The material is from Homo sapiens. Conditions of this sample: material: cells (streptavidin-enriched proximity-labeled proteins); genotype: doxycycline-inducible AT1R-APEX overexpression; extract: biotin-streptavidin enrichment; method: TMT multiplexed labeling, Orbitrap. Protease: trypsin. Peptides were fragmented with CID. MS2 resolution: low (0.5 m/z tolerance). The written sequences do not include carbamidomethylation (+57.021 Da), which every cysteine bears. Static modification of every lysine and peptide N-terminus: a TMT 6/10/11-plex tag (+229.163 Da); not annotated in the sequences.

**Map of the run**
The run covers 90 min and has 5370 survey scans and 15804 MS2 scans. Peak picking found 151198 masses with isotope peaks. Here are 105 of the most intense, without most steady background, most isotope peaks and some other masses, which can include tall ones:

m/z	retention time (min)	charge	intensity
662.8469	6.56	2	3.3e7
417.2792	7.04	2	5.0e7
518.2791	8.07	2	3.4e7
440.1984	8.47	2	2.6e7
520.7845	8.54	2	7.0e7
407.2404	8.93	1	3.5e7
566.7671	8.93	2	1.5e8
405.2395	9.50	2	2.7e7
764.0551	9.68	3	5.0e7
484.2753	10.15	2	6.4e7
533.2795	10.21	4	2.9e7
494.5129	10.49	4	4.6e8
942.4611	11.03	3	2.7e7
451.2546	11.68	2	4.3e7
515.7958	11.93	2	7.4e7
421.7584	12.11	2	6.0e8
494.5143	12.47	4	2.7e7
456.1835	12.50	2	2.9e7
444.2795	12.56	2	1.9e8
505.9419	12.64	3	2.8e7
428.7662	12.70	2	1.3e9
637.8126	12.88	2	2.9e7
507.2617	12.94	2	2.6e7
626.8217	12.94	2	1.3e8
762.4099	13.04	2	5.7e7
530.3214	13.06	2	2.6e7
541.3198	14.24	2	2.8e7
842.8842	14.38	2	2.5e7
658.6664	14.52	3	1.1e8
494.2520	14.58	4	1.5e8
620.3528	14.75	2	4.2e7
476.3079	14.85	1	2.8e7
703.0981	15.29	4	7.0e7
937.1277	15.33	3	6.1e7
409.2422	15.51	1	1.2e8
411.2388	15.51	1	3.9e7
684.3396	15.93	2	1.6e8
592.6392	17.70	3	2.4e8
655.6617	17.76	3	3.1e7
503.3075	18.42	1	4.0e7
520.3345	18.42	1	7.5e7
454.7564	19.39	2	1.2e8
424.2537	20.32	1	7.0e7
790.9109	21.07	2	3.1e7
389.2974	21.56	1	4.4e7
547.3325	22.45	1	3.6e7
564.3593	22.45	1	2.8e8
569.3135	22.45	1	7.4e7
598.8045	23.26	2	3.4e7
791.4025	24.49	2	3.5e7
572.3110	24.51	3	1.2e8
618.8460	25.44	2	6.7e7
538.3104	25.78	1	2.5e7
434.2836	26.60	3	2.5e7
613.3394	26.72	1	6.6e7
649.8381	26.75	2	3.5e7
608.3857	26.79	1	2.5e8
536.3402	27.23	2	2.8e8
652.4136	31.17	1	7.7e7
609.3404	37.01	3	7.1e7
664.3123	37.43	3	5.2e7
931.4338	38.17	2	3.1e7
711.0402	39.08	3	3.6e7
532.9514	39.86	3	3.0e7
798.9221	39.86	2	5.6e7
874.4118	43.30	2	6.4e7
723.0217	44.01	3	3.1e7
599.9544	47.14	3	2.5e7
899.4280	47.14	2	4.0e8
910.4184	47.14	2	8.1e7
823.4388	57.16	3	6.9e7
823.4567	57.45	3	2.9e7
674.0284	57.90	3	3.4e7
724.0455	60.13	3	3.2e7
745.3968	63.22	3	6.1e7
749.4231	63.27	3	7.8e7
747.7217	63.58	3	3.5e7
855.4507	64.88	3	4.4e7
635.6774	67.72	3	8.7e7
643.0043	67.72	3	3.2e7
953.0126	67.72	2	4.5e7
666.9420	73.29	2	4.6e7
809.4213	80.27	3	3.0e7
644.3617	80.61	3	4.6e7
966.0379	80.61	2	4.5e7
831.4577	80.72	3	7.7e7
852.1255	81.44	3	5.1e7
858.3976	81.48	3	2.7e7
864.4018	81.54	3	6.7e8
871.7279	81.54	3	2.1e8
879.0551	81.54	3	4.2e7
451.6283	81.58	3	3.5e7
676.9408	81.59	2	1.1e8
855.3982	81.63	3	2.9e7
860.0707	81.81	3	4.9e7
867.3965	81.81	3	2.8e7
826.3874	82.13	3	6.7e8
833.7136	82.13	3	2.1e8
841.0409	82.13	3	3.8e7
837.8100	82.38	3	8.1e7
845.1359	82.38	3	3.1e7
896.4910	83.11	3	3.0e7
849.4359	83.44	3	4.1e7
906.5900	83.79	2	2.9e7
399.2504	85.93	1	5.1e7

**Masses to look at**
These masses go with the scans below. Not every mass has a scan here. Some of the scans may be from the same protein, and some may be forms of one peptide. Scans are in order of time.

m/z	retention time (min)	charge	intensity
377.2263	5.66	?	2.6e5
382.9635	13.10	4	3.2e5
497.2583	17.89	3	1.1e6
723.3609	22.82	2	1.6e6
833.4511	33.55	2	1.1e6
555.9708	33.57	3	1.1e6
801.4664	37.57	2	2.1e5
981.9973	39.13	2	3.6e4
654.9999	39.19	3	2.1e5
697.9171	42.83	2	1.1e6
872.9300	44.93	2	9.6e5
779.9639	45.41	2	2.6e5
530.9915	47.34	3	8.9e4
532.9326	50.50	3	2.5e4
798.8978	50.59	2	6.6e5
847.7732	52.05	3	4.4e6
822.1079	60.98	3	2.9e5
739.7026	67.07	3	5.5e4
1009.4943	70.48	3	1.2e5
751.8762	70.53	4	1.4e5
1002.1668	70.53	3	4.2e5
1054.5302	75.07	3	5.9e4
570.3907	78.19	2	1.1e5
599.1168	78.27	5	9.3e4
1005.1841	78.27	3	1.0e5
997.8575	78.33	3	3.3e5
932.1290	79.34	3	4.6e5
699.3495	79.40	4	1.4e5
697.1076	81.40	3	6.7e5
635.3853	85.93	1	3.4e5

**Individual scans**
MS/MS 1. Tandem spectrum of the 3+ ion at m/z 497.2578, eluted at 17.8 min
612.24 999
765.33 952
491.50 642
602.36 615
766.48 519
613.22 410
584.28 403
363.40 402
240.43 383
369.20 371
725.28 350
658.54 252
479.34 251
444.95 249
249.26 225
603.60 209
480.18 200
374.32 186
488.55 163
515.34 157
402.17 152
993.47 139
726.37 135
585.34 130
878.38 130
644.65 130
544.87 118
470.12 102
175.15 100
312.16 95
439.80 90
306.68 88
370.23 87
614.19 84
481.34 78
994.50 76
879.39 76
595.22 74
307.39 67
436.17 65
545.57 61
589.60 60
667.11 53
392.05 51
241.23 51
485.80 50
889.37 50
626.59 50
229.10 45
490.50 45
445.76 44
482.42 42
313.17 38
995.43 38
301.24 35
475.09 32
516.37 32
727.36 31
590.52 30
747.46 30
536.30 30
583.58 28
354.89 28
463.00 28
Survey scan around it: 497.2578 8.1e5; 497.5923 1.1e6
Putative peptide: GDLSYLDQGHR
Confidence in the match: 99%
From: Rho GTPase-activating protein 35 (ARHGAP35, Q9NRY4)
Annotated peaks:
m/z 612.24: y_5
m/z 765.33: b_5
m/z 491.50: p-H2O+++
m/z 602.36: y_10++ or b_4
m/z 766.48: b_5 isotope
m/z 613.22: y_5 isotope
m/z 584.28: b_4-H2O
m/z 363.40: y_6++
m/z 369.20: y_3
m/z 725.28: y_6
m/z 658.54: b_10++
m/z 479.34: y_8-H2O++ or y_4-H2O
m/z 444.95: y_7++
m/z 249.26: y_4++
m/z 374.32: b_5-H2O++ or a_2
m/z 488.55: y_8++ or b_7-H2O++
m/z 515.34: b_3
m/z 402.17: b_2
m/z 993.47: b_7
m/z 726.37: y_6 isotope
m/z 585.34: b_4-H2O isotope
m/z 878.38: b_6
m/z 544.87: y_9++
m/z 175.15: y_1
m/z 312.16: y_2
m/z 439.80: b_6++
m/z 306.68: y_5++
m/z 370.23: y_3 isotope
m/z 994.50: b_7 isotope
m/z 879.39: b_6 isotope
m/z 595.22: y_5-NH3
m/z 516.37: b_3 isotope

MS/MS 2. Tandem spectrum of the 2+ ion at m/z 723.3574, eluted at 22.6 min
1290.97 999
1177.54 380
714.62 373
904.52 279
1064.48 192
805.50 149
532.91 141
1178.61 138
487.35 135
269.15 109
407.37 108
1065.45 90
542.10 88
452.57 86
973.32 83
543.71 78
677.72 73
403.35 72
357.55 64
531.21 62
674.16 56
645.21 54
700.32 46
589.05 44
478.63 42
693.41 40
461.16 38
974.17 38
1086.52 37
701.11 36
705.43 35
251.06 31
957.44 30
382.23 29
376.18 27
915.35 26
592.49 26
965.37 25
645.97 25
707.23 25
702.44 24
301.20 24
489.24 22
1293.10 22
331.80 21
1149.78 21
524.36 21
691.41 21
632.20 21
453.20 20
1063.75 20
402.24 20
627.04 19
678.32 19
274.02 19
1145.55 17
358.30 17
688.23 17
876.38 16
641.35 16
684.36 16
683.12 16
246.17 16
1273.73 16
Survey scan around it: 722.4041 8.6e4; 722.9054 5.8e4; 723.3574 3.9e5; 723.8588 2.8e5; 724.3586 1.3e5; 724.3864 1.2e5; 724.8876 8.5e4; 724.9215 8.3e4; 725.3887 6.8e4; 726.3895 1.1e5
Putative peptide: ATENCVCILH
Confidence in the match: 99%
From: Plakophilin-2 (PKP2, Q99959)
Annotated peaks:
m/z 1290.97: b_9
m/z 1177.54: b_8
m/z 714.62: p-H2O++
m/z 904.52: b_6
m/z 1064.48: b_7
m/z 805.50: b_5
m/z 1178.61: b_8 isotope
m/z 269.15: y_2
m/z 1065.45: b_7 isotope
m/z 542.10: y_4
m/z 531.21: b_3
m/z 645.21: b_4
m/z 251.06: y_2-H2O
m/z 382.23: y_3
m/z 915.35: y_7
m/z 301.20: b_1
m/z 524.36: y_4-H2O
m/z 402.24: b_2

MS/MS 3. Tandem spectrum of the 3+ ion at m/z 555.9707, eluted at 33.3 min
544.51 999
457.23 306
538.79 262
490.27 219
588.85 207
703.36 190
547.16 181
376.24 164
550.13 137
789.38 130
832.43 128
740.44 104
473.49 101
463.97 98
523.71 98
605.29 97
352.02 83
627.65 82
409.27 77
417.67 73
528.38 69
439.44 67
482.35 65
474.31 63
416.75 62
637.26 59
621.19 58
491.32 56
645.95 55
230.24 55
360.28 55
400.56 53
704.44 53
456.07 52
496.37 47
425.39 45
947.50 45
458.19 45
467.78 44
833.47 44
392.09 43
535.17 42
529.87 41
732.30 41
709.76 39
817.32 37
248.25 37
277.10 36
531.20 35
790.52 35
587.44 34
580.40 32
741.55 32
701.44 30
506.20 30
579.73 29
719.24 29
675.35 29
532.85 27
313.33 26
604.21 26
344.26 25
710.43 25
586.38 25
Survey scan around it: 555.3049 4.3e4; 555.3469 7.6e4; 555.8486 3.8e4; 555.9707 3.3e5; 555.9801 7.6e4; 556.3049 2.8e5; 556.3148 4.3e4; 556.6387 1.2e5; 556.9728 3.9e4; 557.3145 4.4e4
Putative peptide: NLVFEDNDNK
Confidence in the match: 99%
From: Plakophilin-2 (PKP2, Q99959)
Annotated peaks:
m/z 457.23: b_2
m/z 490.27: y_2
m/z 588.85: b_8++
m/z 703.36: b_4
m/z 376.24: y_1
m/z 550.13: p-H2O+++
m/z 832.43: b_5
m/z 605.29: y_3
m/z 417.67: y_5++
m/z 528.38: a_3
m/z 482.35: y_6++
m/z 491.32: y_2 isotope
m/z 704.44: b_4 isotope
m/z 947.50: b_6
m/z 458.19: b_2 isotope
m/z 833.47: b_5 isotope
m/z 531.20: b_7++
m/z 344.26: b_1

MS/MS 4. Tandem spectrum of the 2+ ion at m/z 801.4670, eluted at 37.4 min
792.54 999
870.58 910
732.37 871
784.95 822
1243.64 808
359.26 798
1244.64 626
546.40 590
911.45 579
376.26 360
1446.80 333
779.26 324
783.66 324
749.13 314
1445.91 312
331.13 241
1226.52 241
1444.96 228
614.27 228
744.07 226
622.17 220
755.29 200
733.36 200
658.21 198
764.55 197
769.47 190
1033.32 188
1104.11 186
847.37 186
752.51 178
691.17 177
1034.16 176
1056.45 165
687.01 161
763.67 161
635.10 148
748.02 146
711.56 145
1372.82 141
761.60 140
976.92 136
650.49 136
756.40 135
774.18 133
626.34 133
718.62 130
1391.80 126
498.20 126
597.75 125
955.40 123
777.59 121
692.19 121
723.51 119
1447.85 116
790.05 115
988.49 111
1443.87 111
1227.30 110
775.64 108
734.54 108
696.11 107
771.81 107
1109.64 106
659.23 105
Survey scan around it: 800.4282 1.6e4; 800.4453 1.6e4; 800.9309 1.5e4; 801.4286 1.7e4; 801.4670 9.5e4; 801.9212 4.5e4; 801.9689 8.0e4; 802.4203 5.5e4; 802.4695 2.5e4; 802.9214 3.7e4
Putative peptide: EPLGEDSVGLK
Confidence in the match: 99%
From: Neurogenic locus notch homolog protein 1 (NOTCH1, P46531)
Annotated peaks:
m/z 792.54: p-H2O++
m/z 870.58: b_6
m/z 732.37: y_5
m/z 1243.64: y_10
m/z 359.26: b_1
m/z 1244.64: y_10 isotope
m/z 546.40: y_3
m/z 376.26: y_1
m/z 331.13: a_1
m/z 1226.52: b_10
m/z 755.29: b_5
m/z 733.36: y_5 isotope
m/z 1033.32: y_8
m/z 847.37: y_6
m/z 1056.45: b_8
m/z 626.34: b_4

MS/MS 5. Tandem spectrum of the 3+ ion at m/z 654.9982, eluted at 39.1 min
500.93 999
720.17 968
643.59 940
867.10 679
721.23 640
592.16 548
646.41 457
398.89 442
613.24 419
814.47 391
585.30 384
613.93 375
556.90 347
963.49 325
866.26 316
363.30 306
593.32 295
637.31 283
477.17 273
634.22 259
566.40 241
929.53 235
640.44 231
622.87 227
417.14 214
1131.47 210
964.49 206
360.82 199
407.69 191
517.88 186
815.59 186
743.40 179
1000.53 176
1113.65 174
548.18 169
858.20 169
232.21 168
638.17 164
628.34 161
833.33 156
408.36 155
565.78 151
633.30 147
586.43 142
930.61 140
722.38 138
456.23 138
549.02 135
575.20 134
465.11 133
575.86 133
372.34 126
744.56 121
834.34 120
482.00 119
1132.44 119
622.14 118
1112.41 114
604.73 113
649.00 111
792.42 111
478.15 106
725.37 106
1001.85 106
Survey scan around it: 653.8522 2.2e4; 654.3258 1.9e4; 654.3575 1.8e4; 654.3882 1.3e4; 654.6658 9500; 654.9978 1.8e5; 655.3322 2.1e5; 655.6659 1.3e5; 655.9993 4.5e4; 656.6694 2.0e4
Putative peptide: LLEASADANIQDNM[+15.9949]GR
Confidence in the match: 85%
Also possible: none of these [15%]
From: Neurogenic locus notch homolog protein 1 (NOTCH1, P46531)
Annotated peaks:
m/z 500.93: b_8++
m/z 814.47: b_6
m/z 585.30: b_3
m/z 963.49: y_8
m/z 866.26: b_14++
m/z 929.53: b_7
m/z 964.49: y_8 isotope
m/z 517.88: y_9++
m/z 815.59: b_6 isotope
m/z 743.40: b_5
m/z 1000.53: b_8
m/z 232.21: y_2
m/z 586.43: b_3 isotope
m/z 930.61: b_7 isotope
m/z 456.23: b_2
m/z 575.20: y_10++
m/z 725.37: b_5-H2O

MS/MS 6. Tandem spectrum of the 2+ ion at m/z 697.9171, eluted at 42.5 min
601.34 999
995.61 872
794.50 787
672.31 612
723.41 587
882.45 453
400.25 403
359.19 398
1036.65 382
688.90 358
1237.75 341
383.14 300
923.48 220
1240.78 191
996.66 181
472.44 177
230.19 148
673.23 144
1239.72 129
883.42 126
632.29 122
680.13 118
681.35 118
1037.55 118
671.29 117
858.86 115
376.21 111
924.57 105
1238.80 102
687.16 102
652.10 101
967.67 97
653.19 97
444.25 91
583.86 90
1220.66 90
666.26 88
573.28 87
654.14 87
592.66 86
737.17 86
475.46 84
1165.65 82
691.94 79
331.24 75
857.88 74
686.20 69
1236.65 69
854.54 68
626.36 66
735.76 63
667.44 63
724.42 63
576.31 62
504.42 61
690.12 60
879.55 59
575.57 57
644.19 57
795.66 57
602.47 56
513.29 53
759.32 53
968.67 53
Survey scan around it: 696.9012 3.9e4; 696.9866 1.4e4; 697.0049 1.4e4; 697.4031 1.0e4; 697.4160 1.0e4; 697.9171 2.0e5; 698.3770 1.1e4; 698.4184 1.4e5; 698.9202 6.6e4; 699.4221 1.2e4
Putative peptide: ELEAPLIPQR
Confidence in the match: 99%
From: Adhesion G protein-coupled receptor L2 (ADGRL2, O95490)
Annotated peaks:
m/z 601.34: b_3
m/z 995.61: b_7
m/z 794.50: y_7
m/z 672.31: b_4
m/z 723.41: y_6
m/z 882.45: b_6
m/z 400.25: y_3
m/z 359.19: b_1
m/z 1036.65: y_9
m/z 688.90: p-H2O++
m/z 923.48: y_8
m/z 996.66: b_7 isotope
m/z 472.44: b_2
m/z 673.23: b_4 isotope
m/z 883.42: b_6 isotope
m/z 1037.55: y_9 isotope
m/z 924.57: y_8 isotope
m/z 444.25: a_2
m/z 1220.66: b_9
m/z 573.28: a_3
m/z 331.24: a_1
m/z 854.54: a_6
m/z 626.36: y_5
m/z 724.42: y_6 isotope
m/z 795.66: y_7 isotope
m/z 602.47: b_3 isotope
m/z 513.29: y_4

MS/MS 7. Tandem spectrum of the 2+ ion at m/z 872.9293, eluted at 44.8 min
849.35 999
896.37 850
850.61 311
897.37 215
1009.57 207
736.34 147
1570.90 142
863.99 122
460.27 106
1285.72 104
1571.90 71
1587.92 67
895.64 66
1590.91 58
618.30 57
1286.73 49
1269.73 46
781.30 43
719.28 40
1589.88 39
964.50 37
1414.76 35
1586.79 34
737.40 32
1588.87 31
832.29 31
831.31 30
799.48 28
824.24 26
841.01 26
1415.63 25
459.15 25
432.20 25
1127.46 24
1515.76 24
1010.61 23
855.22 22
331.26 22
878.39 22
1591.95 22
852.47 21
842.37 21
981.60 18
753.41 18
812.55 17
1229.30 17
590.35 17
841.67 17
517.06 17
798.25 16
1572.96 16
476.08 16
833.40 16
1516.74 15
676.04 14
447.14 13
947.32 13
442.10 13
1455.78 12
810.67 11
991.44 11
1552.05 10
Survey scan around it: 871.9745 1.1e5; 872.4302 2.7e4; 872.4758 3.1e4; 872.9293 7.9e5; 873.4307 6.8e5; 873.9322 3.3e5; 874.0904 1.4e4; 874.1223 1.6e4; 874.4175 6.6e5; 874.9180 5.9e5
Putative peptide: TEGTYDLPYWDR
Confidence in the match: 99%
From: Discoidin, CUB and LCCL domain-containing protein 2 (DCBLD2, Q96PD2)
Annotated peaks:
m/z 849.35: y_6
m/z 896.37: b_6
m/z 897.37: b_6 isotope
m/z 1009.57: b_7
m/z 736.34: y_5
m/z 1570.90: b_11
m/z 863.99: p-H2O++
m/z 460.27: b_2
m/z 1285.72: y_10
m/z 1571.90: b_11 isotope
m/z 618.30: b_4
m/z 1286.73: y_10 isotope
m/z 1269.73: b_9
m/z 781.30: b_5
m/z 719.28: y_5-NH3
m/z 964.50: y_7
m/z 1414.76: y_11
m/z 737.40: y_5 isotope
m/z 832.29: y_6-NH3
m/z 831.31: y_6-H2O
m/z 1415.63: y_11 isotope
m/z 459.15: y_3-NH3
m/z 432.20: a_2
m/z 1127.46: y_8
m/z 1010.61: b_7 isotope
m/z 331.26: b_1
m/z 878.39: b_6-H2O
m/z 833.40: y_6-NH3 isotope
m/z 1455.78: b_10

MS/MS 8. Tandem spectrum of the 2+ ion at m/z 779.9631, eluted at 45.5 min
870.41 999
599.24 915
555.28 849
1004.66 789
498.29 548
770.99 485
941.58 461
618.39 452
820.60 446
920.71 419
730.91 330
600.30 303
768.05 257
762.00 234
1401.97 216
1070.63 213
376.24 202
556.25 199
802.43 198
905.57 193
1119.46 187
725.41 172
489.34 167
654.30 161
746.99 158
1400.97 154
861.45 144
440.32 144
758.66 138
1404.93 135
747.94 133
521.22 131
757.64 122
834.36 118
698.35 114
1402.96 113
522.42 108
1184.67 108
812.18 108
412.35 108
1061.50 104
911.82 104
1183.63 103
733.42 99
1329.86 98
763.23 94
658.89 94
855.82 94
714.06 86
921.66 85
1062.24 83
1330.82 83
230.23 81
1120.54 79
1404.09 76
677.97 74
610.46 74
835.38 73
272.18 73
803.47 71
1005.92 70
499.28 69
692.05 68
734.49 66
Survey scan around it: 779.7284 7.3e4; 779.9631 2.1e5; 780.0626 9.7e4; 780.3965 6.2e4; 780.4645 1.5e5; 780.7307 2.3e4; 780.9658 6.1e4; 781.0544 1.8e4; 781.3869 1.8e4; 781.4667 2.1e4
Putative peptide: PIDVATDEIK
Confidence in the match: 99%
From: Dedicator of cytokinesis protein 11 (DOCK11, Q5JSL3)
Annotated peaks:
m/z 555.28: b_3
m/z 1004.66: y_7
m/z 770.99: p-H2O++
m/z 941.58: b_7
m/z 618.39: y_3
m/z 1070.63: b_8
m/z 376.24: y_1
m/z 556.25: b_3 isotope
m/z 905.57: y_6
m/z 1119.46: y_8
m/z 725.41: b_5
m/z 489.34: y_2
m/z 654.30: b_4
m/z 440.32: b_2
m/z 834.36: y_5
m/z 412.35: a_2
m/z 1183.63: b_9
m/z 733.42: y_4
m/z 1120.54: y_8 isotope
m/z 835.38: y_5 isotope

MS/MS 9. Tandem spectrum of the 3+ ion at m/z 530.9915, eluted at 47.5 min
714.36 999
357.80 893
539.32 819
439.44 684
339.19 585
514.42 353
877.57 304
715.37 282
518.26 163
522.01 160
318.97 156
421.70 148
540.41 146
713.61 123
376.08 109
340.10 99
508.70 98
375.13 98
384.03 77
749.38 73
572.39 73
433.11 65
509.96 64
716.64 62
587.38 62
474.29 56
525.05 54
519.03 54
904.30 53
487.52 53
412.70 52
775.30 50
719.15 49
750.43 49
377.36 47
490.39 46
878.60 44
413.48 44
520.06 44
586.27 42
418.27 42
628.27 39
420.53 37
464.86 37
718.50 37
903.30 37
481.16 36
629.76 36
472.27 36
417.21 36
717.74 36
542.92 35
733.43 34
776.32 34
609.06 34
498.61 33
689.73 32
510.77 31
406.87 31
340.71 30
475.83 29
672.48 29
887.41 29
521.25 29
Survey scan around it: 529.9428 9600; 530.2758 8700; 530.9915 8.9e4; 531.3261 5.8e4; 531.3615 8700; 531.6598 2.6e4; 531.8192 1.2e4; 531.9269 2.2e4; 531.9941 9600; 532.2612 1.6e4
Putative peptide: PLVPLQPVTQNR
Confidence in the match: 80%
Also possible: none of these [20%]
From: Plakophilin-2 (PKP2, Q99959), if the peptide is right
Annotated peaks:
m/z 714.36: y_6
m/z 357.80: y_6++
m/z 539.32: b_3
m/z 439.44: b_6++
m/z 877.57: b_6
m/z 715.37: y_6 isotope
m/z 518.26: y_4
m/z 318.97: b_4++
m/z 421.70: y_7++
m/z 540.41: b_3 isotope
m/z 878.60: b_6 isotope
m/z 417.21: y_3

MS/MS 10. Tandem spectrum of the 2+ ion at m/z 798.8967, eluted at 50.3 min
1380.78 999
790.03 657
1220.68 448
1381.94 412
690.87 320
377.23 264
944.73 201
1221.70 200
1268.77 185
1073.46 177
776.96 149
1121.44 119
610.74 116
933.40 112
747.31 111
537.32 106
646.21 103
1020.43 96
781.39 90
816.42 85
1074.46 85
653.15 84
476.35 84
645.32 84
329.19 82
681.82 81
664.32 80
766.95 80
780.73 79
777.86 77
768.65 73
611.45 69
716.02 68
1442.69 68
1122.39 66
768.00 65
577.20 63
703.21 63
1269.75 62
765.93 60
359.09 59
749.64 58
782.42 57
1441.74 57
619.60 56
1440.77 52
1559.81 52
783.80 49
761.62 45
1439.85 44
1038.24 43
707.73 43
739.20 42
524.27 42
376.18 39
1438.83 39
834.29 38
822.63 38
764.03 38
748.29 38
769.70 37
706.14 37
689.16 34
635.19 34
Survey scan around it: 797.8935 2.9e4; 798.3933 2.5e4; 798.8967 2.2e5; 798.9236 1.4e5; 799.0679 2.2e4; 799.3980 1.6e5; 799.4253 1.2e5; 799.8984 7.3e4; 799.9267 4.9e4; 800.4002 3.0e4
Putative peptide: IGSSELQEFCPT
Confidence in the match: 99%
From: Metal cation symporter ZIP14 (SLC39A14, Q15043)
Annotated peaks:
m/z 1380.78: b_10
m/z 790.03: p-H2O++
m/z 1220.68: b_9
m/z 1381.94: b_10 isotope
m/z 377.23: y_3
m/z 944.73: b_7
m/z 1221.70: b_9 isotope
m/z 1073.46: b_8
m/z 781.39: y_6
m/z 816.42: b_6
m/z 1074.46: b_8 isotope
m/z 653.15: y_5
m/z 359.09: y_3-H2O
m/z 782.42: y_6 isotope
m/z 524.27: y_4
m/z 635.19: y_5-H2O

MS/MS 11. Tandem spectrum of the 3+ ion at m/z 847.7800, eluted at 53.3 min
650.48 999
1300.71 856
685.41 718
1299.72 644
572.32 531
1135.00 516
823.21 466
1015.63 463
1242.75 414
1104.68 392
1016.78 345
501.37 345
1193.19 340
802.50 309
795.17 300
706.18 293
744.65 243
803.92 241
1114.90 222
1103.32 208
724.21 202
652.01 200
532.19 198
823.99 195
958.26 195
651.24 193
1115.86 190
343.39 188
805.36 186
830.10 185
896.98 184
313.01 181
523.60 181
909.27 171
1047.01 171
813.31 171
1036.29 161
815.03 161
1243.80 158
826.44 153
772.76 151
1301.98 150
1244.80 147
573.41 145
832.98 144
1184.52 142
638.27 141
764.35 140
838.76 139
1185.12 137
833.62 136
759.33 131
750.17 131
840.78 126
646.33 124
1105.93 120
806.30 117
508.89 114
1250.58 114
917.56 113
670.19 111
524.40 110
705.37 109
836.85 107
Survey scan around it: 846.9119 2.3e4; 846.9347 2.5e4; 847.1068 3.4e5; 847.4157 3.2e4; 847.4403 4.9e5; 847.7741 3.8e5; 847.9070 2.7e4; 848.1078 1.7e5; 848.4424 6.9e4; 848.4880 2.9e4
Putative peptide: SLAALQSDVQPVGHDYVEEVR
Confidence in the match: 99%
From: Zinc finger RNA-binding protein (ZFR, Q96KR1)
Annotated peaks:
m/z 650.48: y_11++
m/z 685.41: b_5
m/z 1299.72: y_11
m/z 572.32: b_4
m/z 1135.00: b_19++
m/z 1015.63: b_8
m/z 1242.75: b_10
m/z 1016.78: b_8 isotope
m/z 501.37: b_3
m/z 532.19: y_4
m/z 1243.80: b_10 isotope
m/z 573.41: b_4 isotope
m/z 1184.52: b_20++ or y_10-H2O
m/z 764.35: y_13++

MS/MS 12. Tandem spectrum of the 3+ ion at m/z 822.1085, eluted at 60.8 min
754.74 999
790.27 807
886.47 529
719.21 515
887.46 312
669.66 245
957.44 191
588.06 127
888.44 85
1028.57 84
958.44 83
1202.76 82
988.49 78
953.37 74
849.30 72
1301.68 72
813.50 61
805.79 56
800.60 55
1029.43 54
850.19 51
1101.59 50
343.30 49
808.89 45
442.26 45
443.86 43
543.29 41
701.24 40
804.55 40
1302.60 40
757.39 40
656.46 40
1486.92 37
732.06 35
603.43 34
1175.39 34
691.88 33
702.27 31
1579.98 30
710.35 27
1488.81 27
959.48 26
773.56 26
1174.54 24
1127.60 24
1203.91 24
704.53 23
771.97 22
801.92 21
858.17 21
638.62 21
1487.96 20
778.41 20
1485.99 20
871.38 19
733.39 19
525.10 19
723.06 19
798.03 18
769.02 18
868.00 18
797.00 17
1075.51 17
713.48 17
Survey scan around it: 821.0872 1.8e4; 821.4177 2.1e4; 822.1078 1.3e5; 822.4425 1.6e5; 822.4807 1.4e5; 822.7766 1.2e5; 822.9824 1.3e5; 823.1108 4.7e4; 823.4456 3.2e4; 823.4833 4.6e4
Putative peptide: YQISQPEVYVAAPGESLEVR
Confidence in the match: 90%
From: Fibroblast growth factor receptor 2 (FGFR2, P21802)
Annotated peaks:
m/z 754.74: b_11++
m/z 790.27: b_12++
m/z 886.47: y_8
m/z 719.21: b_10++
m/z 887.46: y_8 isotope
m/z 669.66: b_9++
m/z 957.44: y_9
m/z 588.06: b_8++
m/z 1028.57: y_10
m/z 958.44: y_9 isotope
m/z 849.30: b_5
m/z 1029.43: y_10 isotope
m/z 850.19: b_5 isotope
m/z 443.86: y_8++
m/z 603.43: y_5
m/z 1174.54: b_8
m/z 1127.60: y_11
m/z 1075.51: b_7

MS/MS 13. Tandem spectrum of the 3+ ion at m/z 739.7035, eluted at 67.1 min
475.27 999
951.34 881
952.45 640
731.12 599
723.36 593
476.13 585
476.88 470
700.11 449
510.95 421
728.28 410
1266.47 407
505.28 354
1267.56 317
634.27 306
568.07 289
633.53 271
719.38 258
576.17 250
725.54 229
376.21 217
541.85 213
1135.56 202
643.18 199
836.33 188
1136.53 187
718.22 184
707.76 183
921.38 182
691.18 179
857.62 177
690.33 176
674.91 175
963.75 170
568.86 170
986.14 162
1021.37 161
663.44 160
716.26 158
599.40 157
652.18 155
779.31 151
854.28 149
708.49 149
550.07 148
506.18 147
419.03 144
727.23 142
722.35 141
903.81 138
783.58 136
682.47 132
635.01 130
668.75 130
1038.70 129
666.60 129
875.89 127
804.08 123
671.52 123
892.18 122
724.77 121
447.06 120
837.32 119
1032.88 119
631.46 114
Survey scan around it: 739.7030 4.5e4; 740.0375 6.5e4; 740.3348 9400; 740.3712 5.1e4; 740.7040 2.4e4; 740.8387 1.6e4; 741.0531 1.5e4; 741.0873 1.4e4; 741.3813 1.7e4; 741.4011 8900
Putative peptide: ASDFEGIADMPSDFEK
Confidence in the match: 99%
From: 5'-3' exoribonuclease 2 (XRN2, Q9H0D6)
Annotated peaks:
m/z 475.27: a_3
m/z 951.34: y_6
m/z 952.45: y_6 isotope
m/z 510.95: b_8++
m/z 1266.47: b_10
m/z 505.28: y_2
m/z 1267.56: b_10 isotope
m/z 634.27: b_10++ or y_3-H2O
m/z 376.21: y_1
m/z 541.85: y_7++
m/z 1135.56: b_9
m/z 836.33: b_6
m/z 921.38: b_15++
m/z 599.40: y_8++
m/z 652.18: y_3
m/z 779.31: b_5
m/z 854.28: y_5
m/z 506.18: y_2 isotope
m/z 783.58: b_13++
m/z 682.47: b_11++ or y_10-H2O++
m/z 635.01: y_9++

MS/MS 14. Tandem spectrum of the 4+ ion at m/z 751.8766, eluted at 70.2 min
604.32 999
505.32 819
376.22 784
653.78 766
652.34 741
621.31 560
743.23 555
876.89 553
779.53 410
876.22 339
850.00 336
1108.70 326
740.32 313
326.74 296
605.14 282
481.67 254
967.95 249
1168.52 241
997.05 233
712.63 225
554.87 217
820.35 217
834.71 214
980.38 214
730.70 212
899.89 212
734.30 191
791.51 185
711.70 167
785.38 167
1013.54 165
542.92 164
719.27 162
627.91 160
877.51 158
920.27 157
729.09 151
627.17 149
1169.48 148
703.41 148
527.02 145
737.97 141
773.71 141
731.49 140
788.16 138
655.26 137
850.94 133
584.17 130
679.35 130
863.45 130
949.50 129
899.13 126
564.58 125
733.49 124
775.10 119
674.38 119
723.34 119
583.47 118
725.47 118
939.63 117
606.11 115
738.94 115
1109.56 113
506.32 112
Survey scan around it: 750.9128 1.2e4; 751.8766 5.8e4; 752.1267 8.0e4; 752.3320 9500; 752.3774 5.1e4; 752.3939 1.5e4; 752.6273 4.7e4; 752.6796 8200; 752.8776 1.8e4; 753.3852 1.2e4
Putative peptide: GDYNDSVQVVDCGLSLNDTAFEK
Confidence in the match: 99%
From: Adhesion G protein-coupled receptor L2 (ADGRL2, O95490)
Annotated peaks:
m/z 604.32: b_9++
m/z 505.32: y_2
m/z 376.22: y_1
m/z 653.78: b_10++
m/z 652.34: y_3
m/z 876.89: b_14++
m/z 850.00: y_13++
m/z 326.74: y_3++
m/z 712.63: y_11++
m/z 820.35: b_13++
m/z 980.38: b_7
m/z 899.89: y_14++
m/z 791.51: b_12++
m/z 679.35: b_4
m/z 723.34: y_4
m/z 506.32: y_2 isotope

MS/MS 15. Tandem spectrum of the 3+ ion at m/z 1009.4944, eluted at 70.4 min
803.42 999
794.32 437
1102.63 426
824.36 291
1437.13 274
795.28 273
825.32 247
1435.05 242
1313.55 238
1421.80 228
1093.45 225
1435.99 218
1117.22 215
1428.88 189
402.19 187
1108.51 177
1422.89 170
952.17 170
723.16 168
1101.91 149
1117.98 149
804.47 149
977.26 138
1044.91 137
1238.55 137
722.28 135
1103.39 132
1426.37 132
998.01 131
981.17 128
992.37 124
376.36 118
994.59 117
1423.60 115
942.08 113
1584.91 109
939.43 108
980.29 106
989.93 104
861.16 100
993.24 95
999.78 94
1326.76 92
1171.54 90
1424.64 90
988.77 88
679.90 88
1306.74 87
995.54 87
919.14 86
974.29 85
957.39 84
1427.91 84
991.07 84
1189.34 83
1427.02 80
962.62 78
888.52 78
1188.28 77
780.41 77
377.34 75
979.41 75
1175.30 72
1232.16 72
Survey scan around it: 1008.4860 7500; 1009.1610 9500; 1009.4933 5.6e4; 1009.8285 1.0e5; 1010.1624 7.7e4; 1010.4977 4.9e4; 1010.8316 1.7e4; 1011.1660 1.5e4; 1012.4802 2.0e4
Putative peptide: GDYNDSVQVVDCGLSLNDTAFEK with a sodium ion in place of a proton (+21.982 Da); the site is not settled
Confidence in the match: 40%
Also possible: none of these [60%]
From: Adhesion G protein-coupled receptor L2 (ADGRL2, O95490), if the peptide is right
Annotated peaks:
m/z 803.42: y_12++
m/z 794.32: b_5
m/z 824.36: y_5
m/z 795.28: b_5 isotope
m/z 1313.55: y_21++
m/z 1421.80: b_11
m/z 1117.22: y_18++
m/z 402.19: b_2
m/z 1108.51: b_8
m/z 1422.89: b_11 isotope
m/z 723.16: y_4 or y_11++
m/z 1101.91: b_18++
m/z 376.36: y_1
m/z 980.29: b_7
m/z 861.16: y_13++
m/z 1171.54: y_8-NH3
m/z 1306.74: b_10
m/z 962.62: b_7-H2O
m/z 1188.28: b_20++

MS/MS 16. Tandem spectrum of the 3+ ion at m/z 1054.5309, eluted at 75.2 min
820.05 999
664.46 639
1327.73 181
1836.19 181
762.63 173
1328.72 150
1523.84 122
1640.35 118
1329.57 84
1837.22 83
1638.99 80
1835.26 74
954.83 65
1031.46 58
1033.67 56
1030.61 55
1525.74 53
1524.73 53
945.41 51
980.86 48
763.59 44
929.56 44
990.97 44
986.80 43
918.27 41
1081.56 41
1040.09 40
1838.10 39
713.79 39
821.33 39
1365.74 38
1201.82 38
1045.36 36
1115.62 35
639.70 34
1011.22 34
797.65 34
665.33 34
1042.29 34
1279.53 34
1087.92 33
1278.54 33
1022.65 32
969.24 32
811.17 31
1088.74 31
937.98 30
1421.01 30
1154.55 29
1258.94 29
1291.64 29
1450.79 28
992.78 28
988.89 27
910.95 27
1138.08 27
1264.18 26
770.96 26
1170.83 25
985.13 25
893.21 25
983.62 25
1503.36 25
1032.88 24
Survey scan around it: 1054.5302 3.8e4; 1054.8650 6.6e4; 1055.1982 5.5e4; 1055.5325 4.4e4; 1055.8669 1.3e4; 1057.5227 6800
Putative peptide: LLSQEEGEYFNVPVPPEGSEANEELR
Confidence in the match: 90%
From: Protein kinase C beta type (PRKCB, P05771)
Annotated peaks:
m/z 820.05: b_12++
m/z 664.46: y_12++
m/z 1327.73: y_12
m/z 762.63: y_14++
m/z 1328.72: y_12 isotope
m/z 1523.84: y_14
m/z 1638.99: b_12
m/z 1835.26: b_14
m/z 1524.73: y_14 isotope
m/z 986.80: b_7
m/z 918.27: b_14++

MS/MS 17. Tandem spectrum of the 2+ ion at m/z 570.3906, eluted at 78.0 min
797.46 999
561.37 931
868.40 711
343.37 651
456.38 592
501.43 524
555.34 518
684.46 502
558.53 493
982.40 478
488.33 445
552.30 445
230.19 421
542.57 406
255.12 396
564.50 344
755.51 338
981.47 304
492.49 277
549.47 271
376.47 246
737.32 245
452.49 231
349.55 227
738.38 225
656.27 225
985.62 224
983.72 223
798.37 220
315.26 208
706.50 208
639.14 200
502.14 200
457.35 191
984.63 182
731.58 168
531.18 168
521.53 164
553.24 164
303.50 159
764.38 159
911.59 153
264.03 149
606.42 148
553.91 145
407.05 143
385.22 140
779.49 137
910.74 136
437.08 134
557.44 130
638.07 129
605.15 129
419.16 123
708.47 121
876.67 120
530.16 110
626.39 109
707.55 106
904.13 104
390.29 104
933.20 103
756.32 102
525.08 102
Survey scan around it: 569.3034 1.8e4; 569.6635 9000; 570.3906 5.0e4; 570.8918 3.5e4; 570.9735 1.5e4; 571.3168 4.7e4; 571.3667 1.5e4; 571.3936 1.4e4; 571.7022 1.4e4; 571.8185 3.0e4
Putative peptide: LLLSVLPR
Confidence in the match: 95%
From: Adenylate cyclase type 5 (ADCY5, O95622)
Annotated peaks:
m/z 797.46: y_7
m/z 561.37: p-H2O++
m/z 343.37: b_1
m/z 456.38: b_2
m/z 684.46: y_6
m/z 755.51: b_5
m/z 656.27: b_4
m/z 798.37: y_7 isotope
m/z 315.26: a_1
m/z 457.35: b_2 isotope
m/z 385.22: y_3
m/z 779.49: y_7-H2O
m/z 756.32: b_5 isotope

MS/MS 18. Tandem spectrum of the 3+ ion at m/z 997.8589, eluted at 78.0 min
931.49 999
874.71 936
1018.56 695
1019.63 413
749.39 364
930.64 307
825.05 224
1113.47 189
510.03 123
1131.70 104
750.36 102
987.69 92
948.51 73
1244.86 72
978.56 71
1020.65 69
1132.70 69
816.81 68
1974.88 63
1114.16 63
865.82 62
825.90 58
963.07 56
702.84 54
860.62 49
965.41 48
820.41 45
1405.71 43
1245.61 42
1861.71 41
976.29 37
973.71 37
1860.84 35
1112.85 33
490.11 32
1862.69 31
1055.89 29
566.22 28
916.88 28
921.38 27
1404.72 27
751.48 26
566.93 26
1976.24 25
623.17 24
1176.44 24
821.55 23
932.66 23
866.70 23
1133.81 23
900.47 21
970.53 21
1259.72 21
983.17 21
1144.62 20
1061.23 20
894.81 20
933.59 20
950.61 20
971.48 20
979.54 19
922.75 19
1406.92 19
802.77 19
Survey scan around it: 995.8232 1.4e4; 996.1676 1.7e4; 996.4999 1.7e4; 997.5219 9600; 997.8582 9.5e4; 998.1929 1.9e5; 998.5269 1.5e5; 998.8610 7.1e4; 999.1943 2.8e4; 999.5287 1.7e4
Putative peptide: MENQSENNDIDEVIIPTAPLYK
Confidence in the match: 99%
From: Tumor susceptibility gene 101 protein (TSG101, Q99816)
Annotated peaks:
m/z 874.71: b_13++
m/z 1018.56: y_7
m/z 1019.63: y_7 isotope
m/z 749.39: y_4
m/z 930.64: b_14++
m/z 825.05: b_12++
m/z 510.03: y_7++
m/z 1131.70: y_8
m/z 750.36: y_4 isotope
m/z 987.69: b_15++
m/z 948.51: b_6
m/z 1244.86: y_9
m/z 978.56: b_15-H2O++
m/z 1132.70: y_8 isotope
m/z 965.41: y_15++
m/z 820.41: y_5
m/z 1861.71: b_14 isotope
m/z 1860.84: b_14
m/z 490.11: b_2
m/z 921.38: y_6
m/z 1404.72: b_10
m/z 623.17: y_9++
m/z 1176.44: b_8
m/z 821.55: y_5 isotope

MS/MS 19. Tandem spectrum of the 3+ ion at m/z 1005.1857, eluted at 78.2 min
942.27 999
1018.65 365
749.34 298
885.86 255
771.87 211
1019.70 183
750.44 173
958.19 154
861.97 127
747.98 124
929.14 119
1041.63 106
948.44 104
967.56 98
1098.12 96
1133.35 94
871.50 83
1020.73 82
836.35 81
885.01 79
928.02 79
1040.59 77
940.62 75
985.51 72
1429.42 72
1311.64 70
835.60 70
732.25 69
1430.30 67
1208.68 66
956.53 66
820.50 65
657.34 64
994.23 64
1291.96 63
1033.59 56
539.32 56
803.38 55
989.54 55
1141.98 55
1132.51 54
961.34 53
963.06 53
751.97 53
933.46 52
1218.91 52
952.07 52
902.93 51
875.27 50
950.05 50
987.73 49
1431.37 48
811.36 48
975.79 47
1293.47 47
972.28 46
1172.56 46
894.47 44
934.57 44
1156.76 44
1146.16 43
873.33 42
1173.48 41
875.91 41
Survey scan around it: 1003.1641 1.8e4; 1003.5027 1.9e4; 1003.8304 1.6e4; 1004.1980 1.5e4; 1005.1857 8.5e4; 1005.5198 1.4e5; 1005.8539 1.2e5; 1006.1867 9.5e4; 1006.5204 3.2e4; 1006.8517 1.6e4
Putative peptide: MENQSENNDIDEVIIPTAPLYK, carrying a sodium ion in place of a proton (+21.982 Da) at an undetermined site
Confidence in the match: 40%
Also possible: none of these [60%]
From: Tumor susceptibility gene 101 protein (TSG101, Q99816), if the peptide is right
Annotated peaks:
m/z 942.27: b_14++
m/z 1018.65: y_7
m/z 749.34: y_4
m/z 885.86: b_13++
m/z 1019.70: y_7 isotope
m/z 750.44: y_4 isotope
m/z 861.97: y_13++
m/z 747.98: y_11++
m/z 948.44: b_6
m/z 967.56: y_15-H2O++
m/z 1133.35: b_18++ or y_18-NH3++
m/z 732.25: b_4
m/z 820.50: y_5
m/z 1033.59: y_16++
m/z 539.32: y_2

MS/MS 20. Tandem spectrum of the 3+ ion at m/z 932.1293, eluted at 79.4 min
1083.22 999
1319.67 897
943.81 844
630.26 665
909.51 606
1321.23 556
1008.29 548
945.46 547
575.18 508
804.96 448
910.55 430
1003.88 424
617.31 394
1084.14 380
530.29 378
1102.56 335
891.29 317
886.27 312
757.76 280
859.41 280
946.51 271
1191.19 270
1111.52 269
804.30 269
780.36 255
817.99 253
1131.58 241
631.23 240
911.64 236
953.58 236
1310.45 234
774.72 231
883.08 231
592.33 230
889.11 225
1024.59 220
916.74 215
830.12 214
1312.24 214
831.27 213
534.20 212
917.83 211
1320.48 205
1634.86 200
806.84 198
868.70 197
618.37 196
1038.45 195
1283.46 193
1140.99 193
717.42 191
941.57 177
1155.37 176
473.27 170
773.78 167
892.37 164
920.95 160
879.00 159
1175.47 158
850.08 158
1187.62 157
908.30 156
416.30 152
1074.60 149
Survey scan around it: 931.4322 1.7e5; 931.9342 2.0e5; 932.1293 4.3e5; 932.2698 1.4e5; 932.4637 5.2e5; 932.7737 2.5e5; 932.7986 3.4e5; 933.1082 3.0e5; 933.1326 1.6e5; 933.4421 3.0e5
Putative peptide: SVVDSLDIESMTIEDEYSGPK with a sodium ion in place of a proton (+21.982 Da) (unlocalised)
Confidence in the match: 90%
From: Serine/threonine-protein phosphatase 5 (PPP5C, P53041)
Annotated peaks:
m/z 1083.22: y_17++
m/z 943.81: b_15++
m/z 630.26: b_4
m/z 909.51: y_6
m/z 1008.29: b_16++
m/z 945.46: b_7
m/z 910.55: y_6 isotope
m/z 617.31: y_4
m/z 530.29: y_3
m/z 886.27: b_14++
m/z 946.51: b_7 isotope
m/z 804.30: y_12++
m/z 780.36: y_5
m/z 1131.58: y_18-H2O++
m/z 631.23: b_4 isotope
m/z 1024.59: y_7
m/z 868.70: y_13++
m/z 618.37: y_4 isotope
m/z 1140.99: y_18++
m/z 717.42: b_5
m/z 473.27: y_2
m/z 1175.47: y_8
m/z 1187.62: b_9
m/z 416.30: b_2

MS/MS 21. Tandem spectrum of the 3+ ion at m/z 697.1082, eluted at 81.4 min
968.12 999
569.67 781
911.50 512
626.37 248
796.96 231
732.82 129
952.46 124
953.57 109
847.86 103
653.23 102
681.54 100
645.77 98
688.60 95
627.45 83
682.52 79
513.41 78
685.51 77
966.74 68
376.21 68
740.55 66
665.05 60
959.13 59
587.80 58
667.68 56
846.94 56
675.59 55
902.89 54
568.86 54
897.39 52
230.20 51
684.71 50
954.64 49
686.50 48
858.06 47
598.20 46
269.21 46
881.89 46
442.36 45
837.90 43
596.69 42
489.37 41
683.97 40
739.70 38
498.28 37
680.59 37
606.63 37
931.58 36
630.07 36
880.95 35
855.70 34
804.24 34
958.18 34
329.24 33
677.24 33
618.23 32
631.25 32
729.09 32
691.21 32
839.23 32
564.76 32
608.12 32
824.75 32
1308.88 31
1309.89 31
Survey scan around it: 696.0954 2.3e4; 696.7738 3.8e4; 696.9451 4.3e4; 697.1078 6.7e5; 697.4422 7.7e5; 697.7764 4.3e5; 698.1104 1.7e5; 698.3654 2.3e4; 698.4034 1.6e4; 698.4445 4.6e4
Putative peptide: VLALPGKPPFLTQLH
Confidence in the match: 99%
From: Protein kinase C beta type (PRKCB, P05771)
Annotated peaks:
m/z 569.67: b_7++
m/z 911.50: b_13++
m/z 626.37: b_4
m/z 796.96: b_11++
m/z 732.82: y_11++
m/z 952.46: y_8
m/z 627.45: b_4 isotope
m/z 513.41: b_3
m/z 269.21: y_2
m/z 442.36: b_2
m/z 683.97: y_10++
m/z 498.28: y_4
m/z 880.95: y_14++
m/z 329.24: b_1

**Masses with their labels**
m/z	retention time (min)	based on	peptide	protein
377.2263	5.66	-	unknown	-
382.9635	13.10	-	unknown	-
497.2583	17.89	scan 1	GDLSYLDQGHR	ARHGAP35
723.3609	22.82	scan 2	ATENCVCILH	PKP2
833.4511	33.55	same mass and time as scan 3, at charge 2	NLVFEDNDNK	PKP2
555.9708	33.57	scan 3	NLVFEDNDNK	PKP2
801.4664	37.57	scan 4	EPLGEDSVGLK	NOTCH1
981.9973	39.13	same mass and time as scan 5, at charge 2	LLEASADANIQDNM[+15.9949]GR	NOTCH1
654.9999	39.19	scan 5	LLEASADANIQDNM[+15.9949]GR	NOTCH1
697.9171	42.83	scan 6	ELEAPLIPQR	ADGRL2
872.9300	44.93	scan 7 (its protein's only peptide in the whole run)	TEGTYDLPYWDR	DCBLD2 (rests on one peptide)
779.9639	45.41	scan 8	PIDVATDEIK	DOCK11
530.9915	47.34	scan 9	PLVPLQPVTQNR (uncertain)	PKP2, if the peptide is right
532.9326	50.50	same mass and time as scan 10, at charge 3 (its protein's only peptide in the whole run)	IGSSELQEFCPT	SLC39A14 (rests on one peptide)
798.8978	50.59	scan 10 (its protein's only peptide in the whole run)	IGSSELQEFCPT	SLC39A14 (rests on one peptide)
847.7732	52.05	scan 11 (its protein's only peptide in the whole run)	SLAALQSDVQPVGHDYVEEVR	ZFR (rests on one peptide)
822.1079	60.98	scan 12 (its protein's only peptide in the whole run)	YQISQPEVYVAAPGESLEVR	FGFR2 (rests on one peptide)
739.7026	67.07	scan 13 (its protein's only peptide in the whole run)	ASDFEGIADMPSDFEK	XRN2 (rests on one peptide)
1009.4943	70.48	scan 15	GDYNDSVQVVDCGLSLNDTAFEK with a sodium ion in place of a proton (+21.982 Da); the site is not settled (only a guess)	ADGRL2, if the peptide is right
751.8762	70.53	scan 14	GDYNDSVQVVDCGLSLNDTAFEK	ADGRL2
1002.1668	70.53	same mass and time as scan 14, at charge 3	GDYNDSVQVVDCGLSLNDTAFEK	ADGRL2
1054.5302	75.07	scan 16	LLSQEEGEYFNVPVPPEGSEANEELR	PRKCB
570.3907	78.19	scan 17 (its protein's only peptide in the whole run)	LLLSVLPR	ADCY5 (rests on one peptide)
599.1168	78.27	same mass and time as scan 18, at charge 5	MENQSENNDIDEVIIPTAPLYK	TSG101
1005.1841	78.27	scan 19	MENQSENNDIDEVIIPTAPLYK and a sodium ion in place of a proton (+21.982 Da), position not fixed by the fragments (only a guess)	TSG101, if the peptide is right
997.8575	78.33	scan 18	MENQSENNDIDEVIIPTAPLYK	TSG101
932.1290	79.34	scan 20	SVVDSLDIESMTIEDEYSGPK with a sodium ion in place of a proton (+21.982 Da); the site is not settled	PPP5C
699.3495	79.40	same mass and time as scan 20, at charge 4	SVVDSLDIESMTIEDEYSGPK with a sodium ion in place of a proton (+21.982 Da); the site is not settled	PPP5C
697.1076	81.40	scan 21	VLALPGKPPFLTQLH	PRKCB
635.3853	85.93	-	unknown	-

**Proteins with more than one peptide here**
- Scans 2 and 3: 2 peptides of Plakophilin-2 (PKP2, Q99959). These scans cover residues 421-430 and 603-612 of its 881 residues. Scan 9 may belong here too.
- Scans 4 and 5: 2 peptides of Neurogenic locus notch homolog protein 1 (NOTCH1, P46531). These scans cover residues 1785-1795 and 1947-1962 of its 2555 residues.
- Scans 6 and 14: 2 peptides of Adhesion G protein-coupled receptor L2 (ADGRL2, O95490). These scans cover residues 1239-1261 and 1322-1331 of its 1459 residues. Scan 15 may belong here too.
- Scans 16 and 21: 2 peptides of Protein kinase C beta type (PRKCB, P05771). These scans cover residues 277-302 and 393-407 of its 671 residues.